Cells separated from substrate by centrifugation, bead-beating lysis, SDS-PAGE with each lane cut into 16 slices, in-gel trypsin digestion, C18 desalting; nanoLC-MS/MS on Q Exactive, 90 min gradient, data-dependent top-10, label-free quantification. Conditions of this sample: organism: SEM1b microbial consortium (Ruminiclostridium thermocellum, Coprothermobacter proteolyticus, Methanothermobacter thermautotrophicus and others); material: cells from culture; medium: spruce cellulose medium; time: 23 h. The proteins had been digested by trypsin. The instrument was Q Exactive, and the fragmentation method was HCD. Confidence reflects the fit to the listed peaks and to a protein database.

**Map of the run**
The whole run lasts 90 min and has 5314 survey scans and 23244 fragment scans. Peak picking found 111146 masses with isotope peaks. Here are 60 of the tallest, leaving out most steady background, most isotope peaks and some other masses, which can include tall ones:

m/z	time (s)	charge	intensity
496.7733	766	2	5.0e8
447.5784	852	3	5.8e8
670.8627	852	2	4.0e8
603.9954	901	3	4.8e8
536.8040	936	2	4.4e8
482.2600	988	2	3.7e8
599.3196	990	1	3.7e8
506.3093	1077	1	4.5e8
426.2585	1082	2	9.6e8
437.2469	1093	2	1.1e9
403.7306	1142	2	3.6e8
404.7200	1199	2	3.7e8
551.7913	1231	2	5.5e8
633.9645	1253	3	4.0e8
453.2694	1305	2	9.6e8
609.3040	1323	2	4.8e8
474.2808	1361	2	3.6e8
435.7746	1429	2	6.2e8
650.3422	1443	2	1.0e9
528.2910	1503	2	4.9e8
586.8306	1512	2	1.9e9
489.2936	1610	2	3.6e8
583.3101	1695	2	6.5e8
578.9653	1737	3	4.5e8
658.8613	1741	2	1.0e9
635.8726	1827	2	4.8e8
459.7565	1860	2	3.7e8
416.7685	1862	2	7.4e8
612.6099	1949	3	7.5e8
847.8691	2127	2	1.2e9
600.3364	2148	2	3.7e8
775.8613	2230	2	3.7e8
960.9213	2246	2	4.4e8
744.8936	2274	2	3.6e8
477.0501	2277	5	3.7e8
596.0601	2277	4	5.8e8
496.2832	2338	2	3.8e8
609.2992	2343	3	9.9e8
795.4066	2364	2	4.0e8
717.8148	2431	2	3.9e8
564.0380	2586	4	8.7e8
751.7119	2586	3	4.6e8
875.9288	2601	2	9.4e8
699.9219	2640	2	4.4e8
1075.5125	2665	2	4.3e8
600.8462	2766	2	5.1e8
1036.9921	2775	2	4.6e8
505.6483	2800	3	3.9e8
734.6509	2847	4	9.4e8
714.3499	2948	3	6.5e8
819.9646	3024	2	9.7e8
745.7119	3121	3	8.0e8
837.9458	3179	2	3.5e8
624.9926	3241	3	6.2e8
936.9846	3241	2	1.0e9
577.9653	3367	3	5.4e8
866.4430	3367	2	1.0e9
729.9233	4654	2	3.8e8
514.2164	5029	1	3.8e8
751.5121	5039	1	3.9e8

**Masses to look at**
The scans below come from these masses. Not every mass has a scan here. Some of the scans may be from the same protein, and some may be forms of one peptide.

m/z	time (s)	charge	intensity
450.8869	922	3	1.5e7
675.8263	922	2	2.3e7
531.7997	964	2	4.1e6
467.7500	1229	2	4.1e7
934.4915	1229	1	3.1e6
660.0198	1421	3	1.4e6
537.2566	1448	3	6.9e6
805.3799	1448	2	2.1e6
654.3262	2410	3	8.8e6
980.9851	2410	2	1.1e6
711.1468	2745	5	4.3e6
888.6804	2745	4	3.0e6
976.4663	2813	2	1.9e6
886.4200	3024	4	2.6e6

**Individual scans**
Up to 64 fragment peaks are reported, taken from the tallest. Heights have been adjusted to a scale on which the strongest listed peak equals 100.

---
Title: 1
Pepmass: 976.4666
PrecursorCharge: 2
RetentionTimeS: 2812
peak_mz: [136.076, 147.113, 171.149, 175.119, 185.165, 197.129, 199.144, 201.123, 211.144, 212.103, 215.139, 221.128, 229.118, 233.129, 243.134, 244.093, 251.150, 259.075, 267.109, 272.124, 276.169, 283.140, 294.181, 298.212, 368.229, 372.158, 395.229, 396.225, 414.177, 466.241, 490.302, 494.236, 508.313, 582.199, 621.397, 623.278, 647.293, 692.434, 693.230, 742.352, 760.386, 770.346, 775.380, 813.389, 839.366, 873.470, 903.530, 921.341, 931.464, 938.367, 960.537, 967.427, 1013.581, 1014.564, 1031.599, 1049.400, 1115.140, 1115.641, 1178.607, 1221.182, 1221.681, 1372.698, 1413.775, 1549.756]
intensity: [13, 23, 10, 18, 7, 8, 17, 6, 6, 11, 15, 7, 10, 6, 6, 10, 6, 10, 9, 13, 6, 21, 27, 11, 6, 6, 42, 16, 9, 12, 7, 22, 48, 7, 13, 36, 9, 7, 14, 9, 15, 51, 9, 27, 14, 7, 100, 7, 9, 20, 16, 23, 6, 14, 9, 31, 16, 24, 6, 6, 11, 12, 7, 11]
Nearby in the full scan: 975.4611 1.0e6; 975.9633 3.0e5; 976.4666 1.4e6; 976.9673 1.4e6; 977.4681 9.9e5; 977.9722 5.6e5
Putative peptide: AGDIHEFC[+47.9847]QPNAILTFK
Assignment confidence: 90%
Next best: -
Ions assigned:
ion	m/z
y1	147.113
int(LT-H2O)	197.129
int(DI-CO)	201.123
int(PN)	212.103
int(LT)	215.139
int(DI)	229.118
b3	244.093
int(IH)	251.150
int(HE)	267.109
y2-H2O	276.169
int(PNA)	283.140
y2	294.181
int(AIL)	298.212
y3	395.229
int(PNAI)	396.225
int(HEF)	414.177
a5	466.241
y4-H2O	490.302
b5	494.236
y4	508.313
y5	621.397
b6	623.278
y6	692.434
a7	742.352
b7	770.346
y8	903.530
b8	921.341
y9-H2O	1013.581
y9-NH3	1014.564
b9	1049.400

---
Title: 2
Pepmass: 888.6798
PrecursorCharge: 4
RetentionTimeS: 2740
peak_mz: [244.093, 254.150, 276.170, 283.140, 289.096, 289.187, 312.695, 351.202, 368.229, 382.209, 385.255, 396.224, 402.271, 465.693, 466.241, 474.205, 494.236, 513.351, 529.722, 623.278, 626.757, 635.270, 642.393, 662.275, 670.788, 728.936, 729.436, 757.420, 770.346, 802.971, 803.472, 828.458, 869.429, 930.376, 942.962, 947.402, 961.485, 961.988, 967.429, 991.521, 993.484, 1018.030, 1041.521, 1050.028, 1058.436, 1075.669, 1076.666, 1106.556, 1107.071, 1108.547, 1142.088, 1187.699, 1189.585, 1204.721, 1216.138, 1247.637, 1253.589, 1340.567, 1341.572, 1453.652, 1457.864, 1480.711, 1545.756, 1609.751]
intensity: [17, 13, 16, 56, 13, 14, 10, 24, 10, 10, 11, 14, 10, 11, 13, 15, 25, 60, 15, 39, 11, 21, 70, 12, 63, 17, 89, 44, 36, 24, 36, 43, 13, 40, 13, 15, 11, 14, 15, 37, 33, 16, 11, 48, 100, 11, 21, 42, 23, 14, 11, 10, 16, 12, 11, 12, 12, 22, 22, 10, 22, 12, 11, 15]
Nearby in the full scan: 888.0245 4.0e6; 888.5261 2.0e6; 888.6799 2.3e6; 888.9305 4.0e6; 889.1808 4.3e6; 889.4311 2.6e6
Compared with scan 1, the neutral mass is about 1599.77 Da heavier. Shared peaks include that scan's b3, b5, b6 and b7.
Putative peptide: AGDIHEFC[+57.0215]QPNAILTFKENLM[+15.9949]DYADEPLRK
Assignment confidence: 99%
Next best: -
Ions assigned:
ion	m/z
b3	244.093
int(FK)	276.170
int(PNA)	283.140
int(C[+57.0215]Q)	289.096
y5-H2O++	312.695
int(PNAI)	396.224
b8++	465.693
a5	466.241
b5	494.236
y4	513.351
b9++	529.722
b6	623.278
b11-NH3++	626.757
b11++	635.270
y5	642.393
b12-NH3++	662.275
b12++	670.788
y6	757.420
b7	770.346
y7	828.458
y14++	869.429
b8	930.376
y15++	942.962
y16-CH4SO++	961.485
y16-CH4SO++ 13C	961.988
y8	991.521
y16++	993.484
y17-CH4SO++	1018.030
y17-NH3++	1041.521
y17++	1050.028
b9	1058.436
y9	1106.556
y19++	1142.088
y10-CH4SO	1189.585
y21++	1247.637
y10	1253.589
b12	1340.567
b12 13C	1341.572
b13	1453.652
y12	1480.711
y13-CH4SO	1545.756
y13	1609.751

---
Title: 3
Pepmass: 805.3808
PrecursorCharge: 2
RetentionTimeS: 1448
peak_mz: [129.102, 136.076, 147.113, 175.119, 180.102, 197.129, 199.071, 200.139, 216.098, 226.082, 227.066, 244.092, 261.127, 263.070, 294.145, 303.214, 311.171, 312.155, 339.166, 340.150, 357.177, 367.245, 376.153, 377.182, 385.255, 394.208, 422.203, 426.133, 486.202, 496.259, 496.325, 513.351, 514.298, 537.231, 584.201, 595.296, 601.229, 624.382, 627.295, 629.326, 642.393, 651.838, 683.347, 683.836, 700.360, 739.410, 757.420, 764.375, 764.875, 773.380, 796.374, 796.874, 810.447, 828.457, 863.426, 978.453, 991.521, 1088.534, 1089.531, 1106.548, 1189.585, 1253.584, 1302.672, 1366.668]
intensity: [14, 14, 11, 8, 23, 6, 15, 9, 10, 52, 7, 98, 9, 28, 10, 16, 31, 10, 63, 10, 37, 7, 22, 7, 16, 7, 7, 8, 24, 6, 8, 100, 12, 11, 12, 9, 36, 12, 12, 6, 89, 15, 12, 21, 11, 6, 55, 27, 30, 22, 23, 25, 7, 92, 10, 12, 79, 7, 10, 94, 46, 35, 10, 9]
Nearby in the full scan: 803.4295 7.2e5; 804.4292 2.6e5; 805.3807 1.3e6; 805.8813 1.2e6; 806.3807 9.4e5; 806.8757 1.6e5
Relative to scan 2, the neutral mass is about 1941.94 Da lighter. The peaks in common include that scan's y4, y5, y6, y7, y8, y9 and y10.
Putative peptide: ENLM[+15.9949]DYADEPLRK
Assignment confidence: 99%
Next best: -
Ions assigned:
ion	m/z
y1-H2O	129.102
immonium Y	136.076
y1	147.113
a2	216.098
b2-H2O	226.082
b2-NH3	227.066
b2	244.092
int(LM[+15.9949])	261.127
int(M[+15.9949]D)	263.070
y2	303.214
b3-H2O	339.166
b3-NH3	340.150
b3	357.177
int(PLR)	367.245
int(LM[+15.9949]D)	376.153
int(M[+15.9949]DY)	426.133
b4-H2O	486.202
y8++	496.259
y4-NH3	496.325
y4	513.351
y10-CH4SO++	595.296
b5-H2O	601.229
y5-H2O	624.382
y10++	627.295
y5	642.393
y11-CH4SO++	651.838
y11++	683.836
y6-H2O	739.410
y6	757.420
precursor-CH4SO++	773.380
precursor-H2O++	796.374
precursor-H2O++ 13C	796.874
y7-H2O	810.447
y7	828.457
y8	991.521
y9-H2O	1088.534
y9-NH3	1089.531
y9	1106.548
y10-CH4SO	1189.585
y10	1253.584
y11-CH4SO	1302.672
y11	1366.668

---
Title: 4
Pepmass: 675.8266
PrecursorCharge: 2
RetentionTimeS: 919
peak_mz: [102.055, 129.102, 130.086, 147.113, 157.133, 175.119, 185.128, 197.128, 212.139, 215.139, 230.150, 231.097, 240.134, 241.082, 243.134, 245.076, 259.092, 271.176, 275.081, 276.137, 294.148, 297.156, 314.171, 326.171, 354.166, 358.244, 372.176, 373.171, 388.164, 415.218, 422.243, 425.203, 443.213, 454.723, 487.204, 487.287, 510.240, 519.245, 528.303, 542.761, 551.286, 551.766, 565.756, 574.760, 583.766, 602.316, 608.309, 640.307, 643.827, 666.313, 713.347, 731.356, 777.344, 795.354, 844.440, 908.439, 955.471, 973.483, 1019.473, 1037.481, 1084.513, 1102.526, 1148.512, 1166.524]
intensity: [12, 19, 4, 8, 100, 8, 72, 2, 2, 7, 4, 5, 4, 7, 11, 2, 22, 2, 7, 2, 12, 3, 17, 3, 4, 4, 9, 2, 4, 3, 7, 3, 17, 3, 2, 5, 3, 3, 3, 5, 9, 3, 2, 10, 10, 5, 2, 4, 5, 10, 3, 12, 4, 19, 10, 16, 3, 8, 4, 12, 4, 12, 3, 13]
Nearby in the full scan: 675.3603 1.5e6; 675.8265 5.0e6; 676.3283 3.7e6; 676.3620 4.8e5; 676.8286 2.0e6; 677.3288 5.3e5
Putative peptide: ALEEIEDEKM[+15.9949]K
Assignment confidence: 99%
Next best: -
Ions assigned:
ion	m/z
immonium E	102.055
y1-H2O	129.102
y1-NH3	130.086
y1	147.113
a2	157.133
b2	185.128
int(LE-CO)	215.139
y2-CH4SO	230.150
int(EE-CO)	231.097
int(EE-H2O)	241.082
int(LE)	243.134
int(ED)	245.076
int(EE)	259.092
y2-H2O	276.137
y2	294.148
b3	314.171
int(LEE-H2O)	354.166
y3-CH4SO	358.244
int(LEE)	372.176
int(DEK)	373.171
a4	415.218
y3	422.243
b4-H2O	425.203
b4	443.213
y7++	454.723
int(EIED)	487.204
y4-CH4SO	487.287
y8-H2O++	510.240
y8++	519.245
y4	551.286
y9-CH4SO++	551.766
y9-H2O++	574.760
y9++	583.766
y5-CH4SO	602.316
y10-CH4SO++	608.309
y10++	640.307
precursor-CH4SO++	643.827
y5	666.313
y6-CH4SO	731.356
y6-H2O	777.344
y6	795.354
y7-CH4SO	844.440
y7	908.439
y8-CH4SO	973.483
y8-H2O	1019.473
y8	1037.481
y9-CH4SO	1102.526
y9-H2O	1148.512
y9	1166.524

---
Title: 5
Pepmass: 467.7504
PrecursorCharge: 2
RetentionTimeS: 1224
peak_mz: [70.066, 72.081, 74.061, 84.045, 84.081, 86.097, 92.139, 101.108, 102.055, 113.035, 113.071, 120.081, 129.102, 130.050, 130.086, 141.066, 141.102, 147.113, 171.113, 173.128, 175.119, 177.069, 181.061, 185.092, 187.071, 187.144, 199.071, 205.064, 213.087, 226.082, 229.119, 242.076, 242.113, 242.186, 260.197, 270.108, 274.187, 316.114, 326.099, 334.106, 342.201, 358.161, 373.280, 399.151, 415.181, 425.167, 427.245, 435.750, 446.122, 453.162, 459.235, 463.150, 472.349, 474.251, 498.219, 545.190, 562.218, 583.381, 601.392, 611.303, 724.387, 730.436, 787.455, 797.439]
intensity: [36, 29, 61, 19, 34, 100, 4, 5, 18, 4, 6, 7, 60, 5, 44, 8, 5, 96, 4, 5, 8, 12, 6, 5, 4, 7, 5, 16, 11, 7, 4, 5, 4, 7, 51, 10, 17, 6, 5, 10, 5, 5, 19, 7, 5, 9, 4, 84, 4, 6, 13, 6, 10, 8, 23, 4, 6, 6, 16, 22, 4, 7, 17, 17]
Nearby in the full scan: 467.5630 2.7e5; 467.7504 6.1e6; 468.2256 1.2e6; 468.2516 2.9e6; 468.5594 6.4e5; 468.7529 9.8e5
Putative peptide: M[+15.9949]GEEVILK
Assignment confidence: 99%
Next best: -
Ions assigned:
ion	m/z
immonium V	72.081
immonium E-H2O	84.045
immonium K-NH3	84.081
immonium L/I	86.097
immonium K	101.108
immonium E	102.055
y1-H2O	129.102
y1-NH3	130.086
b2-CH4SO	141.066
y1	147.113
a2	177.069
int(GE)	187.071
b2	205.064
int(EV)	229.119
y2-H2O	242.186
y2	260.197
b3-CH4SO	270.108
int(GEE)	316.114
b3	334.106
int(EVI)	342.201
int(EEV)	358.161
y3	373.280
b4-CH4SO	399.151
int(GEEV)	415.181
precursor-CH4SO++	435.750
precursor-NH3++	459.235
b4	463.150
y4	472.349
b5-CH4SO	498.219
b5	562.218
y5-H2O	583.381
y5	601.392
b6-CH4SO	611.303
b7-CH4SO	724.387
y6	730.436
y7	787.455

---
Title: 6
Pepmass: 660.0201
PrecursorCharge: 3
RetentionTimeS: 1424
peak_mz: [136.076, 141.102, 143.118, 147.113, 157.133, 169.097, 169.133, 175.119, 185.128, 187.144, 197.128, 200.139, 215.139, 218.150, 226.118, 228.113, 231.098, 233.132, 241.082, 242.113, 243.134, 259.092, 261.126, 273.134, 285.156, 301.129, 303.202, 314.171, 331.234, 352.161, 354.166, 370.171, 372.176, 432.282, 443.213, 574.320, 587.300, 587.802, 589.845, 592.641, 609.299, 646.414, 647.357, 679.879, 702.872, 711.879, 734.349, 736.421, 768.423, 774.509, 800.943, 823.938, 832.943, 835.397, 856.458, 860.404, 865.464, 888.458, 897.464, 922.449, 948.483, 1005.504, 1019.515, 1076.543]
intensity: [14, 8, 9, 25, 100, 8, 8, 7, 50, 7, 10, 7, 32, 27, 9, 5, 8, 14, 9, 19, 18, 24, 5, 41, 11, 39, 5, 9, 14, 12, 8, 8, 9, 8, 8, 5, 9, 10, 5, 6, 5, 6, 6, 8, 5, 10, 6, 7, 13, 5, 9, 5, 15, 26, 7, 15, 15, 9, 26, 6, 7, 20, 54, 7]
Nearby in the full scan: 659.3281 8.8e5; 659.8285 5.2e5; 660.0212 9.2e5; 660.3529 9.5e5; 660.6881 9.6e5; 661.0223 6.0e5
Relative to scan 4, this peptide measures about 627.40 Da heavier. The peaks in common include scan 4's b2, b3, b4 and y1. Shifted by that mass, divided by the ion's charge: scan 4's y7++ to 768.423 (y13++ here), y8++ to 832.943 (y14++ here), y9++ to 897.464 (y15++ here).
Putative peptide: ALEEIEDEKM[+15.9949]KTLTIAK
Assignment confidence: 99%
Next best: -
Ions assigned:
ion	m/z
y1	147.113
a2	157.133
b2	185.128
y2-H2O	200.139
y2	218.150
b3	314.171
y3	331.234
int(LEE-H2O)	354.166
int(LEE)	372.176
y4	432.282
b4	443.213
y10++	589.845
y6	646.414
y11++	647.357
y12-CH4SO++	679.879
y12-H2O++	702.872
y12++	711.879
y13-CH4SO++	736.421
y13++	768.423
y7	774.509
y14-CH4SO++	800.943
y14-H2O++	823.938
y14++	832.943
y15-CH4SO++	865.464
y15-H2O++	888.458
y15++	897.464

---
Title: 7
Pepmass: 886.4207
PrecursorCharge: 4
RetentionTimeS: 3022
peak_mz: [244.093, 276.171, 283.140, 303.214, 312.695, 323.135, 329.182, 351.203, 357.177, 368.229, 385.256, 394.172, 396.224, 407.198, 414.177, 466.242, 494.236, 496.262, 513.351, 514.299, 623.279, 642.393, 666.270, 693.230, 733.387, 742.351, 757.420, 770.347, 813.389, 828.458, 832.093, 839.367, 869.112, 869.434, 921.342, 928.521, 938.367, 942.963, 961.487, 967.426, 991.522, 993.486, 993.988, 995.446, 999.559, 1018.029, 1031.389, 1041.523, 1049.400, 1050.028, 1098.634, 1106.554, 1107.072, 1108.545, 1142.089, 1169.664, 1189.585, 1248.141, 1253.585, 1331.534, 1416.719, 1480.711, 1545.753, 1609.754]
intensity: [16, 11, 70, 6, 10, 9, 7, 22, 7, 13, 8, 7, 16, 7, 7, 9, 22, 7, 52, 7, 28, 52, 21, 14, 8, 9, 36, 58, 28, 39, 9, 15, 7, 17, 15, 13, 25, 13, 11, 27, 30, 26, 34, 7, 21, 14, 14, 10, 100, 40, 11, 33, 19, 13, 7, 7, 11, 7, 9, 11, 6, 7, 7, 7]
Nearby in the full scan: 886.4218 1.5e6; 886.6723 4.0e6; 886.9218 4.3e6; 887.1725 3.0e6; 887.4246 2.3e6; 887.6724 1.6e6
Against scan 2, the neutral mass is about 9.04 Da lighter. Shared peaks include scan 2's y10, y12, y13, y14++, y15++, y16++, y17++ and y19++. Shifted by that mass, divided by the ion's charge: scan 2's b8 to 921.342, b9 to 1049.400, b12 to 1331.534, b12++ to 666.270.
Putative peptide: AGDIHEFC[+47.9847]QPNAILTFKENLM[+15.9949]DYADEPLRK
Assignment confidence: 90%
Next best: -
Ions assigned:
ion	m/z
b3	244.093
int(FK)	276.171
int(PNA)	283.140
y2	303.214
y5-H2O++	312.695
a4	329.182
b4	357.177
int(PNAI)	396.224
int(HEF)	414.177
a5	466.242
b5	494.236
y8++	496.262
y4	513.351
b6	623.279
y5	642.393
b12++	666.270
a7	742.351
y6	757.420
b7	770.347
y7	828.458
y21+++	832.093
y14++	869.434
b8	921.342
y15++	942.963
y16-CH4SO++	961.487
y8	991.522
y16++	993.486
y16++ 13C	993.988
y17-CH4SO++	1018.029
b9-H2O	1031.389
y17-NH3++	1041.523
b9	1049.400
y17++	1050.028
y9	1106.554
y19++	1142.089
y10-CH4SO	1189.585
y10	1253.585
b12	1331.534
y12-CH4SO	1416.719
y12	1480.711
y13-CH4SO	1545.753
y13	1609.754

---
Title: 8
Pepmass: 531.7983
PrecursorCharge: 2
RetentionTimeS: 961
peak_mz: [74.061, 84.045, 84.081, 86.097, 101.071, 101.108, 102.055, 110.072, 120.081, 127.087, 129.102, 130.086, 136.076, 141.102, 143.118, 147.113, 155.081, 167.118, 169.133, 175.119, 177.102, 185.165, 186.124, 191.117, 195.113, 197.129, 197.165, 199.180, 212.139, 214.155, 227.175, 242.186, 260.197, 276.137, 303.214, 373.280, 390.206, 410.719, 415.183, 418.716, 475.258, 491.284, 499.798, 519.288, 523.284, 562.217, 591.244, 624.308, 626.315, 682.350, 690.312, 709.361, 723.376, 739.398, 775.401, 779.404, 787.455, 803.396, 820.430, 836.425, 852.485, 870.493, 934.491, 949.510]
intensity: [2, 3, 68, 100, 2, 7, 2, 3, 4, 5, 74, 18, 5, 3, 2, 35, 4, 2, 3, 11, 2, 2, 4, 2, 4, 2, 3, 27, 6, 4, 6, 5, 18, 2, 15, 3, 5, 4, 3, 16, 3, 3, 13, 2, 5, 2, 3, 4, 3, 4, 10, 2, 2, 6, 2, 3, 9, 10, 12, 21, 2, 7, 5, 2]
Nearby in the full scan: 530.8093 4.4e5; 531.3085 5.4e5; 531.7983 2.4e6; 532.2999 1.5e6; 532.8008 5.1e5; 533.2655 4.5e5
Relative to scan 5, this peptide measures about 128.10 Da heavier. The peaks in common include that scan's y1, y2, y3 and y7. Moved by the same mass: scan 5's b4 to 591.244 (b5 here), b5 to 690.312 (b6 here).
Putative peptide: KM[+15.9949]GEEVILK
Assignment confidence: 99%
Next best: -
Ions assigned:
ion	m/z
immonium E-H2O	84.045
immonium K-NH3	84.081
immonium L/I	86.097
a1	101.108
immonium E	102.055
y1-H2O	129.102
y1-NH3	130.086
y1	147.113
b2-CH4SO	212.139
y2-H2O	242.186
y2	260.197
b2	276.137
y3	373.280
int(GEEV)	415.183
precursor-CH4SO++	499.798
precursor-NH3++	523.284
b5	591.244
b6-CH4SO	626.315
b6	690.312
b7-CH4SO	739.398
a7	775.401
y7	787.455
b7	803.396
b8-CH4SO	852.485
y8-CH4SO	870.493
y8	934.491

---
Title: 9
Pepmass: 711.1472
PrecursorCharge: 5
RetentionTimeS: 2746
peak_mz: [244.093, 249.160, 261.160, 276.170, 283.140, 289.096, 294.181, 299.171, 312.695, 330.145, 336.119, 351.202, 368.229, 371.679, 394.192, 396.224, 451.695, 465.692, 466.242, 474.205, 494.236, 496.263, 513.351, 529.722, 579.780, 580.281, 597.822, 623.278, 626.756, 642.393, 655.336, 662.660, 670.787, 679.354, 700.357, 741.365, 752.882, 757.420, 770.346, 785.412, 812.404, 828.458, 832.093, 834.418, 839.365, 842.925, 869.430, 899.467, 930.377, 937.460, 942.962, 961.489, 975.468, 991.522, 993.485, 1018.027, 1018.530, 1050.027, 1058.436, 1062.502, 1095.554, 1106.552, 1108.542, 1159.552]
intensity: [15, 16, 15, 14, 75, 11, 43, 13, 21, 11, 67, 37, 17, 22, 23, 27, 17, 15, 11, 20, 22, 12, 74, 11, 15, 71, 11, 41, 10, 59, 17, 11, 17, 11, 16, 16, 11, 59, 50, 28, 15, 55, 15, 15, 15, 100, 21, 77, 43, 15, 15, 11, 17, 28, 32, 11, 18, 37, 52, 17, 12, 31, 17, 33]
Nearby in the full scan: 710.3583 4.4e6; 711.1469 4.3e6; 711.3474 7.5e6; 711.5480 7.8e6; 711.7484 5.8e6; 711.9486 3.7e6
Same neutral mass as scan 2, at another charge and at about the same time. Shared peaks include scan 2's y6, y7, y8, y9, y14++, y15++, y16++ and y17++.
Putative peptide: AGDIHEFC[+57.0215]QPNAILTFKENLM[+15.9949]DYADEPLRK
Assignment confidence: 99%
Next best: -
Ions assigned:
ion	m/z
b3	244.093
int(FK)	276.170
int(PNA)	283.140
int(C[+57.0215]Q)	289.096
int(NAI)	299.171
y5-H2O++	312.695
int(PNAI)	396.224
b8++	465.692
a5	466.242
b5	494.236
y8++	496.263
y4	513.351
b9++	529.722
b6	623.278
b11-NH3++	626.756
y5	642.393
y16+++	662.660
b12++	670.787
y17+++	700.357
y6	757.420
b7	770.346
y7	828.458
y21+++	832.093
y14++	869.430
b8	930.377
y15++	942.962
y16-CH4SO++	961.489
y8	991.522
y16++	993.485
y17-CH4SO++	1018.027
y17-CH4SO++ 13C	1018.530
y17++	1050.027
b9	1058.436
y9	1106.552

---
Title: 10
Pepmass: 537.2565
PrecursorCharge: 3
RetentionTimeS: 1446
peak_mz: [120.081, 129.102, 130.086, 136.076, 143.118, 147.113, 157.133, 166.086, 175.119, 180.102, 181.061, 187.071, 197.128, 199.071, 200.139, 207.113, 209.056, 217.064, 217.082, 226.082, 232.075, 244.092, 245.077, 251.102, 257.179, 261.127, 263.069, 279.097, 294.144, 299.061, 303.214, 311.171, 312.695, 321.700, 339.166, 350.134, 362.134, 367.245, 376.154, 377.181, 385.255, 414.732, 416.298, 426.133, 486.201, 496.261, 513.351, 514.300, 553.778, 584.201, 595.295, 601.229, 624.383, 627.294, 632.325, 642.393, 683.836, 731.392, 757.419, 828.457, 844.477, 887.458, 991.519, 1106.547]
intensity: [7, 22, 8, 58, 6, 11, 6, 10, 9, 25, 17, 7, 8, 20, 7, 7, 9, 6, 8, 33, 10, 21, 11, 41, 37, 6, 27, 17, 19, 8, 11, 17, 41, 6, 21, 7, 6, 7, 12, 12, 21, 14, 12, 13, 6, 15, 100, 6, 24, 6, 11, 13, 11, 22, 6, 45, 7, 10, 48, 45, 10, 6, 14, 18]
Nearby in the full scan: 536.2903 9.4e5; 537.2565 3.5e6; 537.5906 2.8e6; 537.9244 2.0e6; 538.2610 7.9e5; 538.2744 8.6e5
Same neutral mass as scan 3, at another charge and at about the same time. Shared peaks include that scan's y5, y6, y7, y8, y8++, y9, y10++ and y11++.
Putative peptide: ENLM[+15.9949]DYADEPLRK
Assignment confidence: 99%
Next best: -
Ions assigned:
ion	m/z
y1-H2O	129.102
y1-NH3	130.086
immonium Y	136.076
y1	147.113
int(AD)	187.071
y3-NH3++	200.139
int(DE-CO)	217.082
b2-H2O	226.082
b2	244.092
int(DE)	245.077
int(DY-CO)	251.102
y4++	257.179
int(LM[+15.9949])	261.127
int(M[+15.9949]D)	263.069
int(DY)	279.097
y2	303.214
y5-H2O++	312.695
y5++	321.700
b3-H2O	339.166
int(DYA)	350.134
int(PLR)	367.245
int(LM[+15.9949]D)	376.154
y7++	414.732
y3	416.298
int(M[+15.9949]DY)	426.133
b4-H2O	486.201
y8++	496.261
y4	513.351
y9++	553.778
y10-CH4SO++	595.295
b5-H2O	601.229
y5-H2O	624.383
y10++	627.294
y5	642.393
y11++	683.836
y6	757.419
y7	828.457
y8	991.519
y9	1106.547

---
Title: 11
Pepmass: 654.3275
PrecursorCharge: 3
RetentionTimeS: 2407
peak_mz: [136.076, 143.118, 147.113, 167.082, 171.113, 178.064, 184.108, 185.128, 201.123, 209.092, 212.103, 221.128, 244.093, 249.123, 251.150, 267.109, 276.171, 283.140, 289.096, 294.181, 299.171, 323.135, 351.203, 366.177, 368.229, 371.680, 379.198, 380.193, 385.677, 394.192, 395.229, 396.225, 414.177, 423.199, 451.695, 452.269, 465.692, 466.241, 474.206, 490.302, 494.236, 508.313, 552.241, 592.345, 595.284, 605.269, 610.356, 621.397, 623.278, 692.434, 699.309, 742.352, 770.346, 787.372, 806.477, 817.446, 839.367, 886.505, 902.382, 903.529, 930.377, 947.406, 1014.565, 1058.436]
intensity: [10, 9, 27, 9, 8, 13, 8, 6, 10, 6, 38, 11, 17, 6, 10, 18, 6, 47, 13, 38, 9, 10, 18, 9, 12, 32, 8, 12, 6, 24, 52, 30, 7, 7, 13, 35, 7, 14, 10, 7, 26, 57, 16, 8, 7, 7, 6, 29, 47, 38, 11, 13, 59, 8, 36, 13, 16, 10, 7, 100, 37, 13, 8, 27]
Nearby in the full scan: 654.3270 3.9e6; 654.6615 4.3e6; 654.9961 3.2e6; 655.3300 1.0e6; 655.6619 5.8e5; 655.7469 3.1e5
Compared with scan 1, the neutral mass is about 9.04 Da heavier. Recurring here: that scan's b7, y1, y2, y3, y4, y5, y6 and y8. Shifted by that mass: scan 1's b8 to 930.377, b9 to 1058.436.
Putative peptide: AGDIHEFC[+57.0215]QPNAILTFK
Assignment confidence: 99%
Next best: -
Ions assigned:
ion	m/z
y1	147.113
int(PN-CO)	184.108
int(AI)	185.128
int(PN)	212.103
int(TF-CO)	221.128
b3	244.093
int(TF)	249.123
int(IH)	251.150
int(HE)	267.109
y2-H2O	276.171
int(PNA)	283.140
int(C[+57.0215]Q)	289.096
y2	294.181
int(NAI)	299.171
int(DIH)	366.177
int(IHE)	380.193
b7++	385.677
y3	395.229
int(PNAI)	396.225
int(HEF)	414.177
int(GDIH)	423.199
y8++	452.269
b8++	465.692
a5	466.241
y4-H2O	490.302
b5	494.236
y4	508.313
a6	595.284
b6-H2O	605.269
int(PNAILT)	610.356
y5	621.397
b6	623.278
y6	692.434
a7	742.352
b7	770.346
y7	806.477
y8-NH3	886.505
a8	902.382
y8	903.529
b8	930.377
y9-NH3	1014.565
b9	1058.436

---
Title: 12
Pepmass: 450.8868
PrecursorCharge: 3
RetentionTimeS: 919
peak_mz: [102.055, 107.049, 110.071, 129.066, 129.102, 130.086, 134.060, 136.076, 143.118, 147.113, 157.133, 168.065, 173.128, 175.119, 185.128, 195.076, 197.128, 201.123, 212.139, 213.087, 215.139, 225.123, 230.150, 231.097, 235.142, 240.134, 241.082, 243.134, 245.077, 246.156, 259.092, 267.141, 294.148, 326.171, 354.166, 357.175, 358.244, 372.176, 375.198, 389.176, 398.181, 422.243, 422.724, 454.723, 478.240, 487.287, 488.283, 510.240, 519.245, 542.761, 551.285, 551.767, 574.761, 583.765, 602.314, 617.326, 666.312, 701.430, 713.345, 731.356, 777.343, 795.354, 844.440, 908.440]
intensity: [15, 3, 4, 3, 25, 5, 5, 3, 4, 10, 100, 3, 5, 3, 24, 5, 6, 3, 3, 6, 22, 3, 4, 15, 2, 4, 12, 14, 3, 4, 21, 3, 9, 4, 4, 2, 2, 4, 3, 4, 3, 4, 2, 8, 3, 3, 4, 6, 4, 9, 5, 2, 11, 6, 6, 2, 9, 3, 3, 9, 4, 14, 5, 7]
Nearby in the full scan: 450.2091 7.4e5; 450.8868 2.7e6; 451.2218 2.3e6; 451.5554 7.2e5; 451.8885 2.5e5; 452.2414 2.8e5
Same neutral mass as scan 4, at another charge and at about the same time. The peaks in common include scan 4's y3, y4, y5, y6, y7, y7++, y8++ and y9++.
Putative peptide: ALEEIEDEKM[+15.9949]K
Assignment confidence: 99%
Next best: -
Ions assigned:
ion	m/z
immonium E	102.055
y1-H2O	129.102
y1-NH3	130.086
y1	147.113
a2	157.133
b2	185.128
int(LE-CO)	215.139
int(LE-H2O)	225.123
y2-CH4SO	230.150
int(EE-CO)	231.097
int(EE-H2O)	241.082
int(LE)	243.134
int(ED)	245.077
int(EE)	259.092
y4-H2O++	267.141
y2	294.148
int(LEE-H2O)	354.166
y3-CH4SO	358.244
int(LEE)	372.176
y6-H2O++	389.176
y6++	398.181
y3	422.243
y7-CH4SO++	422.724
y7++	454.723
y4-CH4SO	487.287
y8-H2O++	510.240
y8++	519.245
y4	551.285
y9-CH4SO++	551.767
y9-H2O++	574.761
y9++	583.765
y5-CH4SO	602.314
y5	666.312
y6-CH4SO	731.356
y6-H2O	777.343
y6	795.354
y7-CH4SO	844.440
y7	908.440

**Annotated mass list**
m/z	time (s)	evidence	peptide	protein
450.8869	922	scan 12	ALEEIEDEKM[+15.9949]K	Biotin and thiamin synthesis associated (A3DD60)
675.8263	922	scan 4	ALEEIEDEKM[+15.9949]K	Biotin and thiamin synthesis associated (A3DD60)
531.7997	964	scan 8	KM[+15.9949]GEEVILK	Biotin and thiamin synthesis associated (A3DD60)
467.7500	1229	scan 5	M[+15.9949]GEEVILK	Biotin and thiamin synthesis associated (A3DD60)
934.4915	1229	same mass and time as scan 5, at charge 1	M[+15.9949]GEEVILK	Biotin and thiamin synthesis associated (A3DD60)
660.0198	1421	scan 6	ALEEIEDEKM[+15.9949]KTLTIAK	Biotin and thiamin synthesis associated (A3DD60)
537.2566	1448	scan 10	ENLM[+15.9949]DYADEPLRK	Biotin and thiamin synthesis associated (A3DD60)
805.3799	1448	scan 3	ENLM[+15.9949]DYADEPLRK	Biotin and thiamin synthesis associated (A3DD60)
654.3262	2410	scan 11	AGDIHEFC[+57.0215]QPNAILTFK	Biotin and thiamin synthesis associated (A3DD60)
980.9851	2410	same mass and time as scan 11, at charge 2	AGDIHEFC[+57.0215]QPNAILTFK	Biotin and thiamin synthesis associated (A3DD60)
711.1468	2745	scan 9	AGDIHEFC[+57.0215]QPNAILTFKENLM[+15.9949]DYADEPLRK	Biotin and thiamin synthesis associated (A3DD60)
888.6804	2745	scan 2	AGDIHEFC[+57.0215]QPNAILTFKENLM[+15.9949]DYADEPLRK	Biotin and thiamin synthesis associated (A3DD60)
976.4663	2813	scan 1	AGDIHEFC[+47.9847]QPNAILTFK	Biotin and thiamin synthesis associated (A3DD60)
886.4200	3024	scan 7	AGDIHEFC[+47.9847]QPNAILTFKENLM[+15.9949]DYADEPLRK	Biotin and thiamin synthesis associated (A3DD60)

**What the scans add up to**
- Scans 1, 2, 3, 4, 5, 6, 7, 8, 9, 10, 11 and 12: 7 peptides of Biotin and thiamin synthesis associated (Cthe_0654, A3DD60, Acetivibrio thermocellus). These scans cover residues 391-445 of its 458 residues.